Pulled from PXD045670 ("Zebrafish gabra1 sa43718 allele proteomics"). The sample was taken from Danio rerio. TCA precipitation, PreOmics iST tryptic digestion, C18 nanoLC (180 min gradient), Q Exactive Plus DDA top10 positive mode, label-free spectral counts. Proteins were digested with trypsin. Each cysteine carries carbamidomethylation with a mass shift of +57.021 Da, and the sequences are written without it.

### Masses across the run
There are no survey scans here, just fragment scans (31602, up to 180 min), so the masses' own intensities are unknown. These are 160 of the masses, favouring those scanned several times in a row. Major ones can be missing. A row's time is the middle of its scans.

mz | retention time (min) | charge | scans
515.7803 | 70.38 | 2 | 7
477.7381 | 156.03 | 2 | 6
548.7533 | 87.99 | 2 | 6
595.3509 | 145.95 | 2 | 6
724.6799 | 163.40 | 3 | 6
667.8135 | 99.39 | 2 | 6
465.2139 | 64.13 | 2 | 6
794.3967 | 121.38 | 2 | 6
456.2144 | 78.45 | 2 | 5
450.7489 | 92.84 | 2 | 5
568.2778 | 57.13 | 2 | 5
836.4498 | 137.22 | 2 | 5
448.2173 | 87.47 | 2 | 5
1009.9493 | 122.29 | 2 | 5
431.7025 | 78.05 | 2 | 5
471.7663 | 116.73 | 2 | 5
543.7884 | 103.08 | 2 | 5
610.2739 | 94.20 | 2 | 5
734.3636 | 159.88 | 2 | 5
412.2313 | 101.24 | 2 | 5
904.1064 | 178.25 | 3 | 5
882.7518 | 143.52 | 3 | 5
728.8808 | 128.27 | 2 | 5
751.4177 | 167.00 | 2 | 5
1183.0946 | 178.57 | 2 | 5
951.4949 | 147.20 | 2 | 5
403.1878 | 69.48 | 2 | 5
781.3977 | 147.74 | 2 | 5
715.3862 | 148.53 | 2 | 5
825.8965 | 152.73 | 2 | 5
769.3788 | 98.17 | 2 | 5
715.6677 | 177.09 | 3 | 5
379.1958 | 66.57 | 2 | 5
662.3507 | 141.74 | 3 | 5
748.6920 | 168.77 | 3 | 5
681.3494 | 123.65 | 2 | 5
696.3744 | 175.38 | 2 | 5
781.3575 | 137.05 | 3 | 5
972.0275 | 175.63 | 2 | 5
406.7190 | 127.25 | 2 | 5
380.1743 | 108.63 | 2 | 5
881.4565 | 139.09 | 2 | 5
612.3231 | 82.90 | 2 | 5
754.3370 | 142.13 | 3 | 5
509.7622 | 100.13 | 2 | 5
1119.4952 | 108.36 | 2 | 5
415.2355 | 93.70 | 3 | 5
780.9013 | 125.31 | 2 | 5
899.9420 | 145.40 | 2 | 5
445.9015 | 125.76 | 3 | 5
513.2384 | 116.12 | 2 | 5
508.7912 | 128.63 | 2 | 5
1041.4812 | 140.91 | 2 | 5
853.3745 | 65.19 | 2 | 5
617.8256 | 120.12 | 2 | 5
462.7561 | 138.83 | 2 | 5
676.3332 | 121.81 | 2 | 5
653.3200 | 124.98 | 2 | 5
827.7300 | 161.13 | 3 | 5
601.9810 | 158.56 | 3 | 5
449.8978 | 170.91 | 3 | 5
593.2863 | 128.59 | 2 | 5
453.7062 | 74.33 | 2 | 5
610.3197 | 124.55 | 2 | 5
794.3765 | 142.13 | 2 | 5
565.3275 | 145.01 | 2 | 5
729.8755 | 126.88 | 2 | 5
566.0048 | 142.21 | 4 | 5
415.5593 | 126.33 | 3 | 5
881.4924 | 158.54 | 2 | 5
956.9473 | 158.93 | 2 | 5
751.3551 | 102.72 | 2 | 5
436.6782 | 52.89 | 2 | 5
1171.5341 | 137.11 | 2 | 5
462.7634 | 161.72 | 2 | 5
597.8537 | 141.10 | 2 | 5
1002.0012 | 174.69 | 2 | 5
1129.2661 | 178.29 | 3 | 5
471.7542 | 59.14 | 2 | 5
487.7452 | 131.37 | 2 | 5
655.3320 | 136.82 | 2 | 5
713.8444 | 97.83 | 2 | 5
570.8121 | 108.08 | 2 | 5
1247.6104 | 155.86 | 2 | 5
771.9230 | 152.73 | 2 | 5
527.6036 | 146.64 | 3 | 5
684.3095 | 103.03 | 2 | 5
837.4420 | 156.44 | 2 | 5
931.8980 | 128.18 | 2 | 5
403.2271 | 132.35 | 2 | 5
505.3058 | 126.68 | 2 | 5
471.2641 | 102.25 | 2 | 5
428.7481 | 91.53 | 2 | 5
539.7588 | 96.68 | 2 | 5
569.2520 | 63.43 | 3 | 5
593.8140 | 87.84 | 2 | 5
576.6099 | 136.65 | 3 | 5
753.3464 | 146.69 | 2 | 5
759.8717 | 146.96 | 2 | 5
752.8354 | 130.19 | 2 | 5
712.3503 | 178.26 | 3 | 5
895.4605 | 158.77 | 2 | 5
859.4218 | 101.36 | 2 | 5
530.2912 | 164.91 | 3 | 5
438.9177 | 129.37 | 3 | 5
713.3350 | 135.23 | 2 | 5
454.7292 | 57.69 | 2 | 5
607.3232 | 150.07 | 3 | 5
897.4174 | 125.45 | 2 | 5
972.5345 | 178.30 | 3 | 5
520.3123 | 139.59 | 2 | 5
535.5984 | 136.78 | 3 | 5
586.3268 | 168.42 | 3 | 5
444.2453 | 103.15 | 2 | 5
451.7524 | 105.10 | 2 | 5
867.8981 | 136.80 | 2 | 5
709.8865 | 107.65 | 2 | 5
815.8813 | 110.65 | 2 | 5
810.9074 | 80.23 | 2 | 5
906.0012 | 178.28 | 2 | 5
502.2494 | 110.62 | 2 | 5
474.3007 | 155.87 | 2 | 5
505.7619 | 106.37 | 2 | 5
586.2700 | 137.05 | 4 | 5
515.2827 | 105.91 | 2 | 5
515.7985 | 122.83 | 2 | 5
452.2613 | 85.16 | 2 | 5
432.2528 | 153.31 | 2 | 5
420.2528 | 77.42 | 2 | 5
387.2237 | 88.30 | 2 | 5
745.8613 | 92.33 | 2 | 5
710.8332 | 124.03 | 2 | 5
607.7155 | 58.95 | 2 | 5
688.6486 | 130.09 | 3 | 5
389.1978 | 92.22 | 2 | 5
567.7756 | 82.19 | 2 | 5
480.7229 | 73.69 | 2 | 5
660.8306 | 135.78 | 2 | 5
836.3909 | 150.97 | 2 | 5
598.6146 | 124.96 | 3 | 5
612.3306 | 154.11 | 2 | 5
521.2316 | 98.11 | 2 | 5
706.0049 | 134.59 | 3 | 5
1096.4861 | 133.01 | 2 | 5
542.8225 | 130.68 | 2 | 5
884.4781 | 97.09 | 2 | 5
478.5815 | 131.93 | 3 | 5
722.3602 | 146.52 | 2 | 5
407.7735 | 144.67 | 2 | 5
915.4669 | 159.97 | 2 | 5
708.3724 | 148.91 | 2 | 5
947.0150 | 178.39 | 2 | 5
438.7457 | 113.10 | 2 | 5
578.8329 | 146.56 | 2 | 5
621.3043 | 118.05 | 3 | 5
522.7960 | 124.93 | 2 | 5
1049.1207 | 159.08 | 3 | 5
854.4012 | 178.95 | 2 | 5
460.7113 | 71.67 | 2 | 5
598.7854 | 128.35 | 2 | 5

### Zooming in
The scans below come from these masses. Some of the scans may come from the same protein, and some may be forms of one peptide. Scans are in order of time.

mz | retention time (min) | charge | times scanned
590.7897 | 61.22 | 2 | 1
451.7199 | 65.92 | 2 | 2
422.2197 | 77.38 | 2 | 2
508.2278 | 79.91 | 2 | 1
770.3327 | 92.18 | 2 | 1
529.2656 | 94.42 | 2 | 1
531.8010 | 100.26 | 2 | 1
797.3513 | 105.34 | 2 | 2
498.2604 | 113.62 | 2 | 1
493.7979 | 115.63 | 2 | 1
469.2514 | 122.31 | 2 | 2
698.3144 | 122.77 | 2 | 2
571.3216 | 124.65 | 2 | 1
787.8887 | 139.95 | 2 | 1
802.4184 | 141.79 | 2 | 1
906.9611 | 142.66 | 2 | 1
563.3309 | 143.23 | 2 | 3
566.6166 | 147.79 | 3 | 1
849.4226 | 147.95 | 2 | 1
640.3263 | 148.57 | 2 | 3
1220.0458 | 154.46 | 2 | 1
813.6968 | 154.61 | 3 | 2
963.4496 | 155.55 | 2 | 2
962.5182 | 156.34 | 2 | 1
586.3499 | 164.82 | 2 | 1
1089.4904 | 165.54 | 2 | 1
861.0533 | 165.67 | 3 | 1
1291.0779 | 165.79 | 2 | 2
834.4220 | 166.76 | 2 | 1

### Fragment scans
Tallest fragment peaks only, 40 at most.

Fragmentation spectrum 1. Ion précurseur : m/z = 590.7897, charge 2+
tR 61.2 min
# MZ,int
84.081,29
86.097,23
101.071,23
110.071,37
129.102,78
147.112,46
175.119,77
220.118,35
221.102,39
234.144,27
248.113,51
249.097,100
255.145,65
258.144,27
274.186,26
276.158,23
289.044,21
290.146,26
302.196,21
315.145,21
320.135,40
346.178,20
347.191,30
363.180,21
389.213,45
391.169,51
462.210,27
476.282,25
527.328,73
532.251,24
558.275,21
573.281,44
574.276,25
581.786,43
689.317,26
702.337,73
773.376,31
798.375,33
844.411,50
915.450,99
Rank 1: QHAAAPTDDRV
Match probability: 0.99
Protein: Proteolipid protein 2 (plp2b, B0S6H4)
Fragment matches: y2 at 274.19; y3 at 389.21; y6 at 702.34; y7 at 773.38; y8 at 844.41; y9 at 915.45; b10^2+ at 532.25; b2-H2O at 248.11; b2-NH3 at 249.10; b3-NH3 at 320.14; b4-NH3 at 391.17; b5-NH3 at 462.21; b6-H2O at 558.28; a1 at 101.07; precursor-H2O^2+ at 581.79; imm(H) at 110.07

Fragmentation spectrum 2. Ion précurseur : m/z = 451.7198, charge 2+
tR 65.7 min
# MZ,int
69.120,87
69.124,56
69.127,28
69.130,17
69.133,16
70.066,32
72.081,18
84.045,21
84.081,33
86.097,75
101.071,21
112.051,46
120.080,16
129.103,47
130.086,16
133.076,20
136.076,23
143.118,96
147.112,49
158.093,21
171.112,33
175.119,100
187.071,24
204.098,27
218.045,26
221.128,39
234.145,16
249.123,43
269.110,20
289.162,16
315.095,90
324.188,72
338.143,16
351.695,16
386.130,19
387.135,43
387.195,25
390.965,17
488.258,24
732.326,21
Rank 1: GLEDAQNR
Match probability: 0.99
Protein: Coiled-coil-helix-coiled-coil-helix domain containing 3b isoform X1 (chchd3b, A0AC58IUJ2)
Fragment matches: y1 at 175.12; y2 at 289.16; y4 at 488.26; y6 at 732.33; b2 at 171.11; y1-NH3 at 158.09; a2 at 143.12; imm(E-H2O) at 84.05; imm(L/I) at 86.10; imm(Q) at 101.07

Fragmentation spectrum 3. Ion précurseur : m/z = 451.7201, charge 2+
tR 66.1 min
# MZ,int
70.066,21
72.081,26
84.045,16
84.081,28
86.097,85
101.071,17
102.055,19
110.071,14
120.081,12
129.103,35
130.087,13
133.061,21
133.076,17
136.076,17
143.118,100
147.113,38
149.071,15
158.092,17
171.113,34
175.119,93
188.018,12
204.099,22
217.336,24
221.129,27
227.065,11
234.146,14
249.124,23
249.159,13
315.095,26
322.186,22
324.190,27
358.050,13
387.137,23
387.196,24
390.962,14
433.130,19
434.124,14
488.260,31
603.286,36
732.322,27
Same precursor as scan 2 and at about the same time. Shared peaks include that scan's b2, y1, y4 and y6.
Rank 1: GLEDAQNR
Match probability: 0.98
Protein: Coiled-coil-helix-coiled-coil-helix domain containing 3b isoform X1 (chchd3b, A0AC58IUJ2)
Fragment matches: y1 at 175.12; y4 at 488.26; y5 at 603.29; y6 at 732.32; b2 at 171.11; y1-NH3 at 158.09; a2 at 143.12; imm(E-H2O) at 84.05; imm(L/I) at 86.10; imm(Q) at 101.07; imm(E) at 102.06

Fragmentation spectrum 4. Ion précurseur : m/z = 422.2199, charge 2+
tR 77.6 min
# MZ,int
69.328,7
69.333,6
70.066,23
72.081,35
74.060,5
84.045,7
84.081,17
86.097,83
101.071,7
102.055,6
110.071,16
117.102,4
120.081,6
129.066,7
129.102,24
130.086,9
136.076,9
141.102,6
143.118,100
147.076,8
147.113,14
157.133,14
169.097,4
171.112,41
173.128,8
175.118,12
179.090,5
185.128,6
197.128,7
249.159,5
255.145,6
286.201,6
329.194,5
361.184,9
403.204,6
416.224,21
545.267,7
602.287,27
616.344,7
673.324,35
Rank 1: GLAGESGPR
Match probability: 0.99
Protein: Collagen, type XI, alpha 1a isoform X1 (col11a1a, A0A8M2BA28)
Fragment matches: y1 at 175.12; y3 at 329.19; y4 at 416.22; y5 at 545.27; y6 at 602.29; y7 at 673.32; b2 at 171.11; y2-NH3 at 255.15; a2 at 143.12; int. AG-CO at 101.07; int. AG at 129.07; int. LA-CO at 157.13; int. LA at 185.13; imm(P) at 70.07; imm(E-H2O) at 84.05; imm(L/I) at 86.10; imm(E) at 102.06

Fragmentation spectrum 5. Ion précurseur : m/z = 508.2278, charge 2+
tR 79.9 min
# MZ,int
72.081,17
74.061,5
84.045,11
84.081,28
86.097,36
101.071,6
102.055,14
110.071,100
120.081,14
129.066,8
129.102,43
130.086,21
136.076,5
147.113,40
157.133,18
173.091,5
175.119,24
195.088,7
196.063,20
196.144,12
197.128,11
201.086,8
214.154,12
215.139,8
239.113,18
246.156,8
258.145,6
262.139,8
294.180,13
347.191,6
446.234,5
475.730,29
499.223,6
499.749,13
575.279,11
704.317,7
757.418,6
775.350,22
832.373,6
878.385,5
Rank 1: HTWEDAEK
Match probability: 0.99
Protein: Neurocan core protein (ncanb, A0AC58II29)
Fragment matches: y1 at 147.11; y3 at 347.19; y7 at 878.39; b2 at 239.11; y1-H2O at 129.10; y1-NH3 at 130.09; y2-H2O at 258.15; precursor-H2O^2+ at 499.22; imm(T) at 74.06; imm(E-H2O) at 84.05; imm(K-NH3) at 84.08; imm(E) at 102.06; imm(H) at 110.07

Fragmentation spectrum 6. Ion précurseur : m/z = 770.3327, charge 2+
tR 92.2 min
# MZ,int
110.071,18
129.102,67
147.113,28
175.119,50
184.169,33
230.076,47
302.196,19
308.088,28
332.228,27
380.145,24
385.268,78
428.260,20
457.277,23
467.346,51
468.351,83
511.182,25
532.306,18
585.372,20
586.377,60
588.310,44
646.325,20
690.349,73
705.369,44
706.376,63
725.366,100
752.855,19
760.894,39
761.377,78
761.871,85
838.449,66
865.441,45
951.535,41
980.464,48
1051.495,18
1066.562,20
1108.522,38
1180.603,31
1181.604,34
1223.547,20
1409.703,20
Rank 1: DNSDGADGFEAEGKK
Match probability: 0.99
Protein: Zinc finger RNA-binding protein (zfr, Q6PCR6)
Fragment matches: y1 at 147.11; y3 at 332.23; y5 at 532.31; y8 at 865.44; y9 at 980.46; y10 at 1051.50; y11 at 1108.52; y12 at 1223.55; b2 at 230.08; y1-H2O at 129.10

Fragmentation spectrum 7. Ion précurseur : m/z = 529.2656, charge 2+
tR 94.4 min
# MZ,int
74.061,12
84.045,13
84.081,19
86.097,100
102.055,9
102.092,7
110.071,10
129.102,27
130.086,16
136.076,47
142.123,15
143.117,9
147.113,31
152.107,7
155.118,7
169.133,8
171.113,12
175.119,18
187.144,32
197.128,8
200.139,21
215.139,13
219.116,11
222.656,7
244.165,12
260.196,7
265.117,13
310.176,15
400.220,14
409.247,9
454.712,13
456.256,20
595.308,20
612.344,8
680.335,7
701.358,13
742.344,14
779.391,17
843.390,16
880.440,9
Rank 1: LTTM(+15.99)GEVYK
Match probability: 0.99
Protein: Rab GDP dissociation inhibitor (gdi1, A2AR68)
Fragment matches: y1 at 147.11; y2 at 310.18; y3 at 409.25; y5 at 595.31; y6 at 742.34; y7 at 843.39; b2 at 215.14; y1-H2O at 129.10; y1-NH3 at 130.09; y7-CH4SO at 779.39; y8-CH4SO at 880.44; b2-H2O at 197.13; a2 at 187.14; imm(T) at 74.06; imm(E-H2O) at 84.05; imm(K-NH3) at 84.08; imm(L/I) at 86.10; imm(E) at 102.06; imm(Y) at 136.08

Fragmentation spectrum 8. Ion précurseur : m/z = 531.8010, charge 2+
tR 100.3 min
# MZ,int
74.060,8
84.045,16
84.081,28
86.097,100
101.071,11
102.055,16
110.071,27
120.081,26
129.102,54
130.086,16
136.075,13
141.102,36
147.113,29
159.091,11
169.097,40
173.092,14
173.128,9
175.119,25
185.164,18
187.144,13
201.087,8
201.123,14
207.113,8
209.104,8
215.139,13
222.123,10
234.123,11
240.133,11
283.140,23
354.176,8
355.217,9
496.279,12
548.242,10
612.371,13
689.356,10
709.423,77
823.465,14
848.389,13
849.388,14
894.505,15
Rank 1: APANPPTGPLK
Match probability: 0.99
Protein: Sucrase-isomaltase, intestinal (si, A0AC58HWA7)
Fragment matches: y1 at 147.11; y6 at 612.37; y7 at 709.42; y7^2+ at 355.22; y8 at 823.47; y9 at 894.51; y10^2+ at 496.28; b2 at 169.10; b3 at 240.13; b4 at 354.18; y1-H2O at 129.10; y1-NH3 at 130.09; b3-H2O at 222.12; a2 at 141.10; int. PAN at 283.14; imm(T) at 74.06; imm(K-NH3) at 84.08; imm(L/I) at 86.10

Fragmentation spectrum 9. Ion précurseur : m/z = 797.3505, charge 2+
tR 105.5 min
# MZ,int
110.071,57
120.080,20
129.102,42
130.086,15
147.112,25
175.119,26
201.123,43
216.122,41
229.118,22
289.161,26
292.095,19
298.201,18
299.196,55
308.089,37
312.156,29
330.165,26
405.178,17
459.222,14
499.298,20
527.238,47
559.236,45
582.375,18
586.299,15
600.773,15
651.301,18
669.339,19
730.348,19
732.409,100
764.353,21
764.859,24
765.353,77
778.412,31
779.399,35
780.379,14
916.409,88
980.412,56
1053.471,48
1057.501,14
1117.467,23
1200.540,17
Rank 1: DLTFHGEM(+15.99)QTENR
Match probability: 0.99
Protein: Sucrase-isomaltase, intestinal (si, A0AC58HWA7)
Fragment matches: y1 at 175.12; y2 at 289.16; y8 at 980.41; y9 at 1117.47; y9^2+ at 559.24; b2 at 229.12; b3 at 330.17; y6-CH4SO at 730.35; y8-CH4SO at 916.41; y9-CH4SO at 1053.47; y9-CH4SO^2+ at 527.24; y10-CH4SO at 1200.54; b3-H2O at 312.16; b4-H2O at 459.22; a2 at 201.12; precursor-CH4SO^2+ at 765.35; imm(H) at 110.07; imm(F) at 120.08

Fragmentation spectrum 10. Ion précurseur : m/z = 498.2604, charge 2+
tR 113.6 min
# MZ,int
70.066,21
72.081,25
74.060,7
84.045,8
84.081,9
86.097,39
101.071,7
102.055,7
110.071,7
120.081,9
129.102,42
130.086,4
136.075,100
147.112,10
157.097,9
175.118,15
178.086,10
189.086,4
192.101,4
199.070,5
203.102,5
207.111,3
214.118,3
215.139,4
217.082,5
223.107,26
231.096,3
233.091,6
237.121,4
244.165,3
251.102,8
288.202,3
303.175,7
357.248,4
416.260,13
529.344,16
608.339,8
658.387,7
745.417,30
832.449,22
Rank 1: YSSELLQR
Match probability: 0.99
Protein: CDKN2A-interacting protein N-terminal-like (cdkn2aipnl, Q5XJM4)
Fragment matches: y1 at 175.12; y2 at 303.18; y3 at 416.26; y4 at 529.34; y5 at 658.39; y6 at 745.42; y7 at 832.45; b2 at 251.10; b2-H2O at 233.09; a2 at 223.11; int. SE-CO at 189.09; int. SE-H2O at 199.07; int. SE at 217.08; imm(E-H2O) at 84.05; imm(L/I) at 86.10; imm(Q) at 101.07; imm(E) at 102.06; imm(Y) at 136.08

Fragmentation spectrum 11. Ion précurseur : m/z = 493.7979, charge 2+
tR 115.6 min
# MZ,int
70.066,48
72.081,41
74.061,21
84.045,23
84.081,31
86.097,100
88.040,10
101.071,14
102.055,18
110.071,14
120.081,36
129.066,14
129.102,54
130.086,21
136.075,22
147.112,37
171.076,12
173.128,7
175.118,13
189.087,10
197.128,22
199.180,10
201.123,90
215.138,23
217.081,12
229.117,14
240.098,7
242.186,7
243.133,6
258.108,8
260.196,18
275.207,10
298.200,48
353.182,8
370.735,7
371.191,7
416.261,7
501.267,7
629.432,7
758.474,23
Rank 1: DIEQIIKK
Match probability: 0.99
Protein: Annexin (anxa6, A8KBY8)
Fragment matches: y1 at 147.11; y2 at 275.21; y5 at 629.43; y6 at 758.47; b2 at 229.12; y1-H2O at 129.10; y1-NH3 at 130.09; y6-H2O^2+ at 370.74; a1 at 88.04; a2 at 201.12; int. IEQ-H2O at 353.18; int. IEQ at 371.19; imm(E-H2O) at 84.05; imm(K-NH3) at 84.08; imm(L/I) at 86.10; imm(Q) at 101.07; imm(E) at 102.06

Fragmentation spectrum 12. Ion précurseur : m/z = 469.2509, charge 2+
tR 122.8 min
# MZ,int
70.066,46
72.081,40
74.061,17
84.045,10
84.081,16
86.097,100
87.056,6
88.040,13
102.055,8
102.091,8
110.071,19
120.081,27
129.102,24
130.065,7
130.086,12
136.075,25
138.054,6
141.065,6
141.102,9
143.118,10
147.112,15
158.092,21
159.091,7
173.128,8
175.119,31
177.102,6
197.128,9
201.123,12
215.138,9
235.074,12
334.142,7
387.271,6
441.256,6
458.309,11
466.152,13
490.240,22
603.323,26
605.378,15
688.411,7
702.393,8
Rank 1: NAM(+15.99)FAIVR
Match probability: 0.99
Protein: Annexin (anxa6, A8KBY8)
Fragment matches: y1 at 175.12; y3 at 387.27; y4 at 458.31; y5 at 605.38; y6-CH4SO at 688.41; a1 at 87.06; a2 at 158.09; imm(V) at 72.08; imm(L/I) at 86.10; imm(F) at 120.08
Apparently also in the isolation window: M(+15.99)SVIWER (2+), giving b2 at 235.07; b3 at 334.14; y3 at 490.24; y4 at 603.32; y5 at 702.39

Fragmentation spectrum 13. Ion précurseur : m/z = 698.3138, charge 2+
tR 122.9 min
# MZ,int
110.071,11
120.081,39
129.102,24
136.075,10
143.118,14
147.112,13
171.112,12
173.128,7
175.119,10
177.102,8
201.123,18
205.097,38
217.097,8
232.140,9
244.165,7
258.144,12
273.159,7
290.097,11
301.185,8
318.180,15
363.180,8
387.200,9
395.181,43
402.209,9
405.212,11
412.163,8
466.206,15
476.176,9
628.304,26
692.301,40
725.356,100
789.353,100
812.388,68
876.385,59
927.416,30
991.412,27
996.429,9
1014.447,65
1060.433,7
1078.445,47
Rank 1: FGISDSPPESM(+15.99)GR
Match probability: 0.99
Protein: Rab GDP dissociation inhibitor (gdi1, A2AR68)
Fragment matches: y1 at 175.12; y2 at 232.14; y4 at 466.21; y6 at 692.30; y7 at 789.35; y7^2+ at 395.18; y8 at 876.39; y9 at 991.41; y10 at 1078.45; b2 at 205.10; b3 at 318.18; b4 at 405.21; y4-CH4SO at 402.21; y6-CH4SO at 628.30; y7-CH4SO at 725.36; y7-CH4SO^2+ at 363.18; y8-CH4SO at 812.39; y9-CH4SO at 927.42; y10-CH4SO at 1014.45; y10-H2O at 1060.43; b4-H2O at 387.20; a2 at 177.10; int. GI-CO at 143.12; int. GI at 171.11; int. IS-CO at 173.13; int. IS at 201.12; int. GIS at 258.14; int. SDS at 290.10; imm(F) at 120.08

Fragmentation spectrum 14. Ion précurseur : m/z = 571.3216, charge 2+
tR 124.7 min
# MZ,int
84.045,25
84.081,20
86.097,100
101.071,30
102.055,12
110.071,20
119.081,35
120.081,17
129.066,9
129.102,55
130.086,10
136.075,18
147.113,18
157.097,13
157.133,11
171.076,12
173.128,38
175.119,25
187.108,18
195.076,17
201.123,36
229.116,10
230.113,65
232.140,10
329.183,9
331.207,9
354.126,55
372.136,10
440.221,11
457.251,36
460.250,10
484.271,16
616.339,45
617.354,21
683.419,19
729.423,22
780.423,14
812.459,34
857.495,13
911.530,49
Rank 1: GVQQLGVEVGR
Match probability: 0.99
Protein: Collagen, type XI, alpha 1a isoform X1 (col11a1a, A0A8M2BA28)
Fragment matches: y1 at 175.12; y2 at 232.14; y3 at 331.21; y4 at 460.25; y6 at 616.34; y7 at 729.42; b2 at 157.10; y9-H2O^2+ at 484.27; a2 at 129.10; imm(E-H2O) at 84.05; imm(L/I) at 86.10; imm(Q) at 101.07; imm(E) at 102.06
Apparently also in the isolation window: TQVEILPQGR (2+), giving b2 at 230.11; b3 at 329.18; y4 at 457.25; y6 at 683.42; y7 at 812.46; y8 at 911.53

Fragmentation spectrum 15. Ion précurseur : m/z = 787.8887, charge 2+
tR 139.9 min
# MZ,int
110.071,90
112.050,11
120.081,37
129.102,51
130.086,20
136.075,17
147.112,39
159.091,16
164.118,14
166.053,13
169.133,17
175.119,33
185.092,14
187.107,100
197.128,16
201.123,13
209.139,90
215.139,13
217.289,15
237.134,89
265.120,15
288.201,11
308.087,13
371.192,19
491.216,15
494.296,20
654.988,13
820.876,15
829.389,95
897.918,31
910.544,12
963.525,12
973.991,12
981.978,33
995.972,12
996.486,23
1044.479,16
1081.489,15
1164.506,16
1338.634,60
Rank 1: HVSLDDEEGVTFVK
Match probability: 0.60
Protein: Coiled-coil-helix-coiled-coil-helix domain containing 3b isoform X1 (chchd3b, A0AC58IUJ2), if the peptide is right
Fragment matches: y1 at 147.11; y4 at 494.30; y12 at 1338.63; b2 at 237.13; y1-H2O at 129.10; y1-NH3 at 130.09; b11-H2O at 1164.51; a2 at 209.14; int. VS at 187.11; int. SL at 201.12; imm(H) at 110.07; imm(F) at 120.08

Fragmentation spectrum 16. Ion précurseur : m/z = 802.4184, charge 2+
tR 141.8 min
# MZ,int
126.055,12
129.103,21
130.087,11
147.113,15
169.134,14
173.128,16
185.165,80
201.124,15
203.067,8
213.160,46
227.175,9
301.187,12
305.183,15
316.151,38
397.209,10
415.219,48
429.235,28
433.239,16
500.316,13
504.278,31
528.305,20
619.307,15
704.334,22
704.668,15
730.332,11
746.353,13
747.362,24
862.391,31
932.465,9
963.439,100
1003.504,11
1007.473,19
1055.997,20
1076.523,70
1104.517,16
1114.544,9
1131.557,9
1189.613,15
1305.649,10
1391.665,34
Rank 1: LVSDIITDQDAGASAK
Match probability: 0.90
Protein: Zinc finger RNA-binding protein (zfr, Q6PCR6)
Fragment matches: y1 at 147.11; y3 at 305.18; y5 at 433.24; y6 at 504.28; y7 at 619.31; y8 at 747.36; y9 at 862.39; y10 at 963.44; y11 at 1076.52; y12 at 1189.61; y14 at 1391.67; b2 at 213.16; b4 at 415.22; b5 at 528.31; y1-H2O at 129.10; y1-NH3 at 130.09; y2-NH3 at 201.12; y8-NH3 at 730.33; b4-H2O at 397.21; a2 at 185.17; int. SD at 203.07; int. II at 227.18; int. SDI at 316.15; int. SDII at 429.24

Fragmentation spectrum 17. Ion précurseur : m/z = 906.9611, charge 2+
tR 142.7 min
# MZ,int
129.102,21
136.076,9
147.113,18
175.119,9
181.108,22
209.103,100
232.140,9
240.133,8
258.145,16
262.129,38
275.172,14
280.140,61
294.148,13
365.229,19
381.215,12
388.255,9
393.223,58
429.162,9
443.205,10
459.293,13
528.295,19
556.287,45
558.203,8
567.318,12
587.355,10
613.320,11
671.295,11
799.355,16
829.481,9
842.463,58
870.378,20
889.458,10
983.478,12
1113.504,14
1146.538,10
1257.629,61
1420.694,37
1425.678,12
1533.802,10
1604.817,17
Rank 1: HAAIYPSEDELQAIQK
Match probability: 0.99
Protein: Zinc finger RNA-binding protein (zfr, Q6PCR6)
Fragment matches: y1 at 147.11; y2 at 275.17; y3 at 388.26; y4 at 459.29; y5 at 587.36; y7 at 829.48; y11 at 1257.63; y12 at 1420.69; y14 at 1604.82; b2 at 209.10; b3 at 280.14; b4 at 393.22; b5 at 556.29; b13 at 1425.68; y1-H2O at 129.10; y2-NH3 at 258.15; b3-H2O at 262.13; a2 at 181.11; a4 at 365.23; a5 at 528.30; int. PSED at 429.16; int. PSEDE at 558.20; imm(Y) at 136.08

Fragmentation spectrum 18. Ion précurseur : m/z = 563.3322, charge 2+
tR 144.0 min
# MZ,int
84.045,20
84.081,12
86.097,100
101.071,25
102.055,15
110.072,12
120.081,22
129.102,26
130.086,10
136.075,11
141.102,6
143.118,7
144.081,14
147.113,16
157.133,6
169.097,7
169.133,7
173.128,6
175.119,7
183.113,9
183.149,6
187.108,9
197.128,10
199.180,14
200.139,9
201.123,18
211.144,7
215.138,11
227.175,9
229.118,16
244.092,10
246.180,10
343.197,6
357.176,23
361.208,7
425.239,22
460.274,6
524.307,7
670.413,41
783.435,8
Rank 1: IDQVPIVDVK
Match probability: 0.99
Protein: Collagen, type XI, alpha 1a isoform X1 (col11a1a, A0A8M2BA28)
Fragment matches: y1 at 147.11; y2 at 246.18; y3 at 361.21; y4 at 460.27; y6 at 670.41; b2 at 229.12; b3 at 357.18; y1-H2O at 129.10; y1-NH3 at 130.09; y3-H2O at 343.20; a2 at 201.12; int. VP-CO at 169.13; int. PI-CO at 183.15; int. VP at 197.13; int. PI at 211.14; int. DQ at 244.09; int. PIVD at 425.24; int. PIVDV at 524.31; imm(Q-NH3) at 84.05; imm(K-NH3) at 84.08; imm(L/I) at 86.10; imm(Q) at 101.07

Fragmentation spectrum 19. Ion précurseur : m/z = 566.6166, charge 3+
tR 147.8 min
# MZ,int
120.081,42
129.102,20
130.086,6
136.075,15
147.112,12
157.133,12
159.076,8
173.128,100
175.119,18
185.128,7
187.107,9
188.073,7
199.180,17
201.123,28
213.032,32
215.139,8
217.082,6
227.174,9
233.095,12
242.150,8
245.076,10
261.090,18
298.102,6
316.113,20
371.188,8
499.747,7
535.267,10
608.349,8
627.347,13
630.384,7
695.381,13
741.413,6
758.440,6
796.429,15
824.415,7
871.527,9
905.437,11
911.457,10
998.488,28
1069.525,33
Rank 1: SLEDAIASDTSGTFKR
Match probability: 0.99
Protein: Annexin (anxa6, A8KBY8)
Fragment matches: y1 at 175.12; y5 at 608.35; y6 at 695.38; y7 at 796.43; y8 at 911.46; y9 at 998.49; y9^2+ at 499.75; y10 at 1069.53; y10^2+ at 535.27; b2 at 201.12; a2 at 173.13; int. AI-CO at 157.13; int. AS at 159.08; int. AI at 185.13; int. DT at 217.08; int. ED at 245.08; int. EDA-H2O at 298.10; int. EDA at 316.11; imm(F) at 120.08

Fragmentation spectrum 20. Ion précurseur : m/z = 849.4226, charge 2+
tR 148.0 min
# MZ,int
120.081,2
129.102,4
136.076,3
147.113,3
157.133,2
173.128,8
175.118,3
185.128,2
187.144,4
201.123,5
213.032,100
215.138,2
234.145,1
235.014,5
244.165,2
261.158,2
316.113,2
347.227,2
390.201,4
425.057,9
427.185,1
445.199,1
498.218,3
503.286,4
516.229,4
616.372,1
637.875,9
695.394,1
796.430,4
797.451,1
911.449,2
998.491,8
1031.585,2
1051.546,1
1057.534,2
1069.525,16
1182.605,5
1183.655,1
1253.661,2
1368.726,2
The same neutral mass as scan 19, in a different charge state and at about the same time. The peaks in common include that scan's b2, y1, y6, y7, y8, y9 and y10.
Rank 1: SLEDAIASDTSGTFKR
Match probability: 0.99
Protein: Annexin (anxa6, A8KBY8)
Fragment matches: y1 at 175.12; y6 at 695.39; y7 at 796.43; y8 at 911.45; y9 at 998.49; y10 at 1069.53; y11 at 1182.61; y12 at 1253.66; b2 at 201.12; b4 at 445.20; b5 at 516.23; b4-H2O at 427.19; b5-H2O at 498.22; a2 at 173.13; int. EDA at 316.11; imm(F) at 120.08

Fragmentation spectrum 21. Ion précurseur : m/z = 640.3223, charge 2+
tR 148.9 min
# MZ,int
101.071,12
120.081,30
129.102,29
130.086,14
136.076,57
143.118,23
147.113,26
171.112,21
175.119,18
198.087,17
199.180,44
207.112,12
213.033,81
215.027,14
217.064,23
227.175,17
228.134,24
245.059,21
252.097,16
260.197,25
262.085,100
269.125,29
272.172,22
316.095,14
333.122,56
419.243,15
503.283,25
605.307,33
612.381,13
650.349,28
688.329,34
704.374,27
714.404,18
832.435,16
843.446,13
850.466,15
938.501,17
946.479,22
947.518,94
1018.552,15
Rank 1: M(+15.99)NAPSLFGADIK
Match probability: 0.99
Protein: Sucrase-isomaltase, intestinal (si, A0AC58HWA7)
Fragment matches: y1 at 147.11; y2 at 260.20; y5 at 503.28; y6 at 650.35; y8 at 850.47; y9 at 947.52; y10 at 1018.55; b2 at 262.09; b3 at 333.12; y1-H2O at 129.10; y1-NH3 at 130.09; b2-CH4SO at 198.09; b2-NH3 at 245.06; b3-CH4SO at 269.13; b3-NH3 at 316.10; imm(F) at 120.08
Apparently also in the isolation window: VAYNQVADIMR (2+), giving b2 at 171.11; y1 at 175.12; y3 at 419.24; y5 at 605.31; y6 at 704.37; y7 at 832.44; y8 at 946.48

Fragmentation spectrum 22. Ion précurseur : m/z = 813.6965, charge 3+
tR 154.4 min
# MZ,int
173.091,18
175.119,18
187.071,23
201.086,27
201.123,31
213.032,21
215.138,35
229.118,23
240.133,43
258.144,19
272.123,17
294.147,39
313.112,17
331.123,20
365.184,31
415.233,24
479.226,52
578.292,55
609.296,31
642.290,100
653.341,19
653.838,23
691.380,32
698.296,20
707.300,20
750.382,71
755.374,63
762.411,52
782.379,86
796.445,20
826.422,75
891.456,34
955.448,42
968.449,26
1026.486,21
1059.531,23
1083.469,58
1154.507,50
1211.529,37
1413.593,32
Rank 1: GTVVDHPDFDAGSDAEALYNAM(+15.99)K
Match probability: 0.99
Protein: Annexin (anxa6, A8KBY8)
Fragment matches: y2 at 294.15; y3 at 365.18; y4 at 479.23; y5 at 642.29; y6 at 755.37; y8 at 955.45; y9 at 1026.49; b3 at 258.14; b6 at 609.30; b9 at 968.45; b10 at 1083.47; b11 at 1154.51; b12 at 1211.53; b14 at 1413.59; b14^2+ at 707.30; y5-CH4SO at 578.29; y6-CH4SO at 691.38; y7-CH4SO at 762.41; y8-CH4SO at 891.46; b3-H2O at 240.13; b14-H2O^2+ at 698.30; int. AE-CO at 173.09; int. DA at 187.07; int. AE at 201.09; int. TV at 201.12; int. AEA at 272.12; int. DAGS at 331.12

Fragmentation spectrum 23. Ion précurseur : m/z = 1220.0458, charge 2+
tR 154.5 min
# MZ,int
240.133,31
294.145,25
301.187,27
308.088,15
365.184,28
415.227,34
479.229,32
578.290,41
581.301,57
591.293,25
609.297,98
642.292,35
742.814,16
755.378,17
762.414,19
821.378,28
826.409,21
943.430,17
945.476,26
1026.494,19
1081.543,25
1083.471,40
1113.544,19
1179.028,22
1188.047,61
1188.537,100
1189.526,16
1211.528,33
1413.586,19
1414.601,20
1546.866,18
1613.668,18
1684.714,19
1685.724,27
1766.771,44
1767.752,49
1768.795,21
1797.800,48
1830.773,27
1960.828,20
Same neutral mass as scan 22, in a different charge state and at about the same time. Shared peaks include scan 22's b12, b14, y2, y3, y4, y5, y6 and y9.
Rank 1: GTVVDHPDFDAGSDAEALYNAM(+15.99)K
Match probability: 0.99
Protein: Annexin (anxa6, A8KBY8)
Fragment matches: y2 at 294.15; y3 at 365.18; y4 at 479.23; y5 at 642.29; y6 at 755.38; y7 at 826.41; y9 at 1026.49; y17 at 1830.77; b6 at 609.30; b8 at 821.38; b10 at 1083.47; b12 at 1211.53; b14 at 1413.59; b15^2+ at 742.81; b16 at 1613.67; b17 at 1684.71; b18 at 1797.80; b19 at 1960.83; y3-CH4SO at 301.19; y4-CH4SO at 415.23; y5-CH4SO at 578.29; y7-CH4SO at 762.41; y17-CH4SO at 1766.77; b3-H2O at 240.13; b6-H2O at 591.29; a6 at 581.30; precursor-CH4SO^2+ at 1188.05; b17 isotope at 1685.72

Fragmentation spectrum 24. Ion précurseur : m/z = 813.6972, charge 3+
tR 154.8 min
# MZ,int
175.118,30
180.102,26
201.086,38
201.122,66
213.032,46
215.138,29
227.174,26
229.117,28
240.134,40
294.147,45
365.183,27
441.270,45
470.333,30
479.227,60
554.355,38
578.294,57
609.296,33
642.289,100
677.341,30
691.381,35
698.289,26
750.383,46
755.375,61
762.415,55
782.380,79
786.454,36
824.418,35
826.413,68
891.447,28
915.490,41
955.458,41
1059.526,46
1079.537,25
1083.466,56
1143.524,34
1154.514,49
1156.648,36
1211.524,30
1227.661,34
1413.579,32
Same precursor as scan 22 and at about the same time. Recurring here: scan 22's b12, b14, y2, y3, y4, y5, y6 and y8.
Rank 1: GTVVDHPDFDAGSDAEALYNAM(+15.99)K
Match probability: 0.99
Protein: Annexin (anxa6, A8KBY8)
Fragment matches: y2 at 294.15; y3 at 365.18; y4 at 479.23; y5 at 642.29; y6 at 755.38; y7 at 826.41; y8 at 955.46; b6 at 609.30; b10 at 1083.47; b11 at 1154.51; b12 at 1211.52; b14 at 1413.58; y5-CH4SO at 578.29; y7-CH4SO at 762.42; b3-H2O at 240.13; b14-H2O^2+ at 698.29

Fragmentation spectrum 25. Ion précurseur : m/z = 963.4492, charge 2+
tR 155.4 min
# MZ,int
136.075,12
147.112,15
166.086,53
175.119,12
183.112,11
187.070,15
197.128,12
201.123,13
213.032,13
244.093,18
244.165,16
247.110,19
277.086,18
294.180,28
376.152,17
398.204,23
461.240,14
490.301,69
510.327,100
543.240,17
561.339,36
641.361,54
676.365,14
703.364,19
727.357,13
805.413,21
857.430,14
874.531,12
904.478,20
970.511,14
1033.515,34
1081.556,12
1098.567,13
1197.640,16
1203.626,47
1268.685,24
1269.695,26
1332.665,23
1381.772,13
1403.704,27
Rank 1: VM(+15.99)EM(+15.99)AEGIEVEDAPVFK
Match probability: 0.99
Protein: CDKN2A-interacting protein N-terminal-like (cdkn2aipnl, Q5XJM4)
Fragment matches: y1 at 147.11; y2 at 294.18; y4 at 490.30; y5 at 561.34; y6 at 676.37; y7 at 805.41; y8 at 904.48; y9 at 1033.52; y11 at 1203.63; y12 at 1332.67; y13 at 1403.70; b2 at 247.11; b3 at 376.15; b2-CH4SO at 183.11
Apparently also in the isolation window: DAGEGLLAVQITDPDGKPK (2+), giving b2 at 187.07; b3 at 244.09; y2 at 244.17; b6 at 543.24; y6 at 641.36; b8 at 727.36; y8 at 857.43; y9 at 970.51; y11 at 1197.64; y12 at 1268.69; y13 at 1381.77

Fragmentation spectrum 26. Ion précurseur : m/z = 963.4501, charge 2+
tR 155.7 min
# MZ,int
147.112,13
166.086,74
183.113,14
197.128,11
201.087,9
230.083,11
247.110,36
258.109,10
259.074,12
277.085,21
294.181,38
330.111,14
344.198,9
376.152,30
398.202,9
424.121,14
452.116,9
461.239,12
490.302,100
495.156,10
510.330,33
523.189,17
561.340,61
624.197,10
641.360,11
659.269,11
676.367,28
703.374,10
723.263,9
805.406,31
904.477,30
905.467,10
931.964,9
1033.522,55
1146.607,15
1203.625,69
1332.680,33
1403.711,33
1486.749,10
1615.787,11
Same precursor as scan 25 and at about the same time. Shared peaks include that scan's y5, y6, y7, y8, y9, y11, y12 and y13.
Rank 1: VM(+15.99)EM(+15.99)AEGIEVEDAPVFK
Match probability: 0.99
Protein: CDKN2A-interacting protein N-terminal-like (cdkn2aipnl, Q5XJM4)
Fragment matches: y1 at 147.11; y2 at 294.18; y4 at 490.30; y5 at 561.34; y6 at 676.37; y7 at 805.41; y8 at 904.48; y9 at 1033.52; y10 at 1146.61; y11 at 1203.63; y12 at 1332.68; y13 at 1403.71; b2 at 247.11; b3 at 376.15; b4 at 523.19; b6 at 723.26; y14-CH4SO at 1486.75; y15-CH4SO at 1615.79; b2-CH4SO at 183.11; b6-CH4SO at 659.27; int. PV at 197.13; int. AE at 201.09; int. AEG at 258.11; int. M(+15.99)E-H2O at 259.07; int. M(+15.99)E at 277.09; int. PVF at 344.20; int. M(+15.99)EM(+15.99) at 424.12; int. M(+15.99)EM(+15.99)A at 495.16

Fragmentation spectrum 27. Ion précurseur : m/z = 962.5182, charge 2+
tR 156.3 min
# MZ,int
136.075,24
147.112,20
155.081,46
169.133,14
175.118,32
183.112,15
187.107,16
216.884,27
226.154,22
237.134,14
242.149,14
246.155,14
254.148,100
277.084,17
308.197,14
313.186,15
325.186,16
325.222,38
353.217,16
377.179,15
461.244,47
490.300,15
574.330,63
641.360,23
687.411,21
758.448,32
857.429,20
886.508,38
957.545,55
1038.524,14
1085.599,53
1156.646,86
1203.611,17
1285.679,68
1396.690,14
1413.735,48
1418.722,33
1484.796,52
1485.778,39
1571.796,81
Rank 1: GPVVSAQEAQAQAILSQAR
Match probability: 0.99
Protein: Collagen, type XI, alpha 1a isoform X1 (col11a1a, A0A8M2BA28)
Fragment matches: y1 at 175.12; y2 at 246.16; y4 at 461.24; y5 at 574.33; y6 at 687.41; y7 at 758.45; y8 at 886.51; y9 at 957.55; y10 at 1085.60; y11 at 1156.65; y12 at 1285.68; y13 at 1413.74; y15 at 1571.80; b2 at 155.08; b3 at 254.15; b4 at 353.22; b11 at 1038.52; a3 at 226.15; a4 at 325.22; int. VS at 187.11; int. QAI at 313.19

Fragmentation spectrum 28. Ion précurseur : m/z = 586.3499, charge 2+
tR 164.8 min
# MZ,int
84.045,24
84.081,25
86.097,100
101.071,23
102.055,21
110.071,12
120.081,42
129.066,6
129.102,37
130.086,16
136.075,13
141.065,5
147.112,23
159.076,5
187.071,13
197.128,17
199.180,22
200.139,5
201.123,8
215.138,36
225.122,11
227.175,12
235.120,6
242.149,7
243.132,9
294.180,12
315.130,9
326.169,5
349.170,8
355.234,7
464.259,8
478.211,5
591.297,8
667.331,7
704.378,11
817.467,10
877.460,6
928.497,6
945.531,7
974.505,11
Rank 1: LLQLLLESDK
Match probability: 0.99
Protein: Stalled ribosome sensor GCN1 (gcn1, A0AC58G8S1)
Fragment matches: y1 at 147.11; y3 at 349.17; y4 at 478.21; y5 at 591.30; y6 at 704.38; y7 at 817.47; y8 at 945.53; b2 at 227.18; b3 at 355.23; y1-H2O at 129.10; y1-NH3 at 130.09; y8-NH3 at 928.50; y8-H2O^2+ at 464.26; a2 at 199.18; imm(E-H2O) at 84.05; imm(K-NH3) at 84.08; imm(L/I) at 86.10; imm(Q) at 101.07; imm(E) at 102.06

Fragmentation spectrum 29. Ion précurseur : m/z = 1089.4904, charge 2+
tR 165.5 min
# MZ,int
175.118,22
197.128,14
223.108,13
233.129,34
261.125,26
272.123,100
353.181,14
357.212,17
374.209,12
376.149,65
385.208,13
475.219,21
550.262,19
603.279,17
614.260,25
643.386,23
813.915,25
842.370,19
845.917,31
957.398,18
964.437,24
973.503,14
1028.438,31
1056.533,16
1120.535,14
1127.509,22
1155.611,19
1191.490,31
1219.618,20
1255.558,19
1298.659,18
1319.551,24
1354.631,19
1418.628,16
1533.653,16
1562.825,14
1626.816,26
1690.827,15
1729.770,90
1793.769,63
Rank 1: AAEIPYDVQYADIDYM(+15.99)ER
Match probability: 0.99
Protein: Sucrase-isomaltase, intestinal (si, A0AC58HWA7)
Fragment matches: y1 at 175.12; y4 at 614.26; y6 at 842.37; y7 at 957.40; y8 at 1028.44; y9 at 1191.49; y10 at 1319.55; y11 at 1418.63; y12 at 1533.65; y14 at 1793.77; b3 at 272.12; b4 at 385.21; y4-CH4SO at 550.26; y8-CH4SO at 964.44; y10-CH4SO at 1255.56; y11-CH4SO at 1354.63; y14-CH4SO at 1729.77; a4 at 357.21; int. IPY at 374.21; int. PYD at 376.15; int. PYDV at 475.22; int. PYDVQ at 603.28

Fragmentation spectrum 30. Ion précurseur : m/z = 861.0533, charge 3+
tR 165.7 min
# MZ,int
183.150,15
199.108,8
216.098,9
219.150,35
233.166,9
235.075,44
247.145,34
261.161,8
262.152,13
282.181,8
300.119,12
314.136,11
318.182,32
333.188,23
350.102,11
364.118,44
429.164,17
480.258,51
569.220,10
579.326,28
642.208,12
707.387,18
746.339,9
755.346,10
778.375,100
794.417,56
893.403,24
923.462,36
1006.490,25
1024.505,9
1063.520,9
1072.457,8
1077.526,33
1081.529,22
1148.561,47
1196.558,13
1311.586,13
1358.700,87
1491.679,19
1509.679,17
Rank 1: FVAISDM(+15.99)YEPTDDGTESQVFASR
Match probability: 0.99
Protein: Rab GDP dissociation inhibitor (gdi1, A2AR68)
Fragment matches: y2 at 262.15; y3 at 333.19; y4 at 480.26; y5 at 579.33; y6 at 707.39; y7 at 794.42; y8 at 923.46; y9 at 1024.51; y10 at 1081.53; y11 at 1196.56; y12 at 1311.59; y14 at 1509.68; y14^2+ at 755.35; b2 at 247.15; b3 at 318.18; y9-H2O at 1006.49; y10-H2O at 1063.52; y14-H2O at 1491.68; y14-H2O^2+ at 746.34; a2 at 219.15; int. PT at 199.11; int. SQ at 216.10; int. PTD at 314.14; int. SDM(+15.99) at 350.10; int. PTDD at 429.16
Apparently also in the isolation window: M(+15.99)SEPIAALDPTEFER (2+), giving b2 at 235.08; b3 at 364.12; y6 at 778.38; y7 at 893.40; y9 at 1077.53; y10 at 1148.56; y12 at 1358.70

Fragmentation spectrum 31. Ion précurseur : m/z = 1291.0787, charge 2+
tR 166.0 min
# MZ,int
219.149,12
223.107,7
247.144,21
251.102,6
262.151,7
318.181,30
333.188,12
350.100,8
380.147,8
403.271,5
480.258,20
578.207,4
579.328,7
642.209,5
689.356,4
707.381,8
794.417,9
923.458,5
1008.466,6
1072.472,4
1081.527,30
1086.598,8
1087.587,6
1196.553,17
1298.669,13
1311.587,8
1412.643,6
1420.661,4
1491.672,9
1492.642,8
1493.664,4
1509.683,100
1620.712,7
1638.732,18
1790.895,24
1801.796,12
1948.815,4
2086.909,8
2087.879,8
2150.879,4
The same neutral mass as scan 30, at another charge and at about the same time. Shared peaks include scan 30's y5, y6, y7, y8, y10, y11, y12 and y14.
Rank 1: FVAISDM(+15.99)YEPTDDGTESQVFASR
Match probability: 0.99
Protein: Rab GDP dissociation inhibitor (gdi1, A2AR68)
Fragment matches: y2 at 262.15; y3 at 333.19; y4 at 480.26; y5 at 579.33; y6 at 707.38; y7 at 794.42; y8 at 923.46; y10 at 1081.53; y11 at 1196.55; y12 at 1311.59; y13 at 1412.64; y14 at 1509.68; y15 at 1638.73; y16 at 1801.80; y17 at 1948.82; y19 at 2150.88; b2 at 247.14; b3 at 318.18; b9 at 1072.47; y14-H2O at 1491.67; y14-NH3 at 1492.64; y15-H2O at 1620.71; b9-CH4SO at 1008.47; a2 at 219.15; int. SDM(+15.99) at 350.10

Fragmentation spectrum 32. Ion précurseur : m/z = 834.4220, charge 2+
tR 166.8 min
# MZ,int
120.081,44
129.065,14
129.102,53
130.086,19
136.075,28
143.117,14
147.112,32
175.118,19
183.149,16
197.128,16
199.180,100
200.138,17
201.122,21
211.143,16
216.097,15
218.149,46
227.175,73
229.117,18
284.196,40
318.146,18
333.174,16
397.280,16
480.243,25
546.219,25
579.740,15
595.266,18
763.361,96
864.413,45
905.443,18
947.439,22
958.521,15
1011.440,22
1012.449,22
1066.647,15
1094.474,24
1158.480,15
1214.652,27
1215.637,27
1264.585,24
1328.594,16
Rank 1: LILGLM(+15.99)M(+15.99)TPADFDAK
Match probability: 0.99
Protein: Annexin (anxa6, A8KBY8)
Fragment matches: y1 at 147.11; y2 at 218.15; y3 at 333.17; y4 at 480.24; y5 at 595.27; y7 at 763.36; y8 at 864.41; y9 at 1011.44; y10 at 1158.48; y10^2+ at 579.74; y12 at 1328.59; b2 at 227.18; b4 at 397.28; y1-H2O at 129.10; y1-NH3 at 130.09; y2-H2O at 200.14; y2-NH3 at 201.12; y9-CH4SO at 947.44; y10-CH4SO at 1094.47; y12-CH4SO at 1264.59; a2 at 199.18; int. ILG at 284.20; int. GLM(+15.99) at 318.15; int. PADFD at 546.22; imm(F) at 120.08; y9 isotope at 1012.45

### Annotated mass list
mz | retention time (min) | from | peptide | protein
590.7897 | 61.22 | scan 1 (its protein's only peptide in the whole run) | QHAAAPTDDRV | plp2b (rests on one peptide)
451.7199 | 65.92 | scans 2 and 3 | GLEDAQNR | chchd3b
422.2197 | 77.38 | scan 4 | GLAGESGPR | col11a1a
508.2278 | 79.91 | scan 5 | HTWEDAEK | ncanb
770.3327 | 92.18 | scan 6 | DNSDGADGFEAEGKK | zfr
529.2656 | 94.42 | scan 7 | LTTM(+15.99)GEVYK | gdi1
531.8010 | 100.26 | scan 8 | APANPPTGPLK | Sucrase-isomaltase, intestinal (A0AC58HWA7)
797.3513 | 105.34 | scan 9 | DLTFHGEM(+15.99)QTENR | Sucrase-isomaltase, intestinal (A0AC58HWA7)
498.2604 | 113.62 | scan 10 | YSSELLQR | cdkn2aipnl
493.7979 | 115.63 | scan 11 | DIEQIIKK | anxa6
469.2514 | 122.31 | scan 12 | NAM(+15.99)FAIVR | anxa6
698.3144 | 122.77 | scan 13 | FGISDSPPESM(+15.99)GR | gdi1
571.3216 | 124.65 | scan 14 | GVQQLGVEVGR | col11a1a
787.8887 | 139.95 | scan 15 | HVSLDDEEGVTFVK (uncertain) | chchd3b, if the peptide is right
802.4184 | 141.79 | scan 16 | LVSDIITDQDAGASAK | zfr
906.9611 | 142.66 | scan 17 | HAAIYPSEDELQAIQK | zfr
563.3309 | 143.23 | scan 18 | IDQVPIVDVK | col11a1a
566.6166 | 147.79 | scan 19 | SLEDAIASDTSGTFKR | anxa6
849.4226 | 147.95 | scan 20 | SLEDAIASDTSGTFKR | anxa6
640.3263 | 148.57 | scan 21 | M(+15.99)NAPSLFGADIK | Sucrase-isomaltase, intestinal (A0AC58HWA7)
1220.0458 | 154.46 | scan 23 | GTVVDHPDFDAGSDAEALYNAM(+15.99)K | anxa6
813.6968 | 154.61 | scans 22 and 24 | GTVVDHPDFDAGSDAEALYNAM(+15.99)K | anxa6
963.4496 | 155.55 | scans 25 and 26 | VM(+15.99)EM(+15.99)AEGIEVEDAPVFK | cdkn2aipnl
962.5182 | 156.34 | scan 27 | GPVVSAQEAQAQAILSQAR | col11a1a
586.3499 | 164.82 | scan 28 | LLQLLLESDK | gcn1
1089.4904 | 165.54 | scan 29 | AAEIPYDVQYADIDYM(+15.99)ER | Sucrase-isomaltase, intestinal (A0AC58HWA7)
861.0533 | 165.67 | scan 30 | FVAISDM(+15.99)YEPTDDGTESQVFASR | gdi1
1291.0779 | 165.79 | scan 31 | FVAISDM(+15.99)YEPTDDGTESQVFASR | gdi1
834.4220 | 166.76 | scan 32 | LILGLM(+15.99)M(+15.99)TPADFDAK | anxa6

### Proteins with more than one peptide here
- Scans 4, 14, 18 and 27: 4 peptides of Collagen, type XI, alpha 1a isoform X1 (col11a1a, A0A8M2BA28). These scans cover residues 127-137, 515-533, 652-660 and 1783-1792 of its 1814 residues.
- Scans 6, 16 and 17: 3 peptides of Zinc finger RNA-binding protein (zfr, Q6PCR6). These scans cover residues 726-741, 752-767 and 1052-1066 of its 1074 residues.
- Scans 7, 13, 30 and 31: 3 peptides of Rab GDP dissociation inhibitor (gdi1, A2AR68). These scans cover residues 56-68, 165-173 and 380-402 of its 447 residues.
- Scans 8, 9, 21 and 29: 4 peptides of Sucrase-isomaltase, intestinal (si, A0AC58HWA7). These scans cover residues 121-145, 167-177 and 1226-1243 of its 1809 residues.
- Scans 10, 25 and 26: 2 peptides of CDKN2A-interacting protein N-terminal-like (cdkn2aipnl, Q5XJM4). These scans cover residues 72-96 of its 108 residues.
- Scans 11, 12, 19, 20, 22, 23, 24 and 32: 5 peptides of Annexin (anxa6, A8KBY8). These scans cover residues 7-29, 423-437, 479-494, 562-569 and 577-584 of its 667 residues.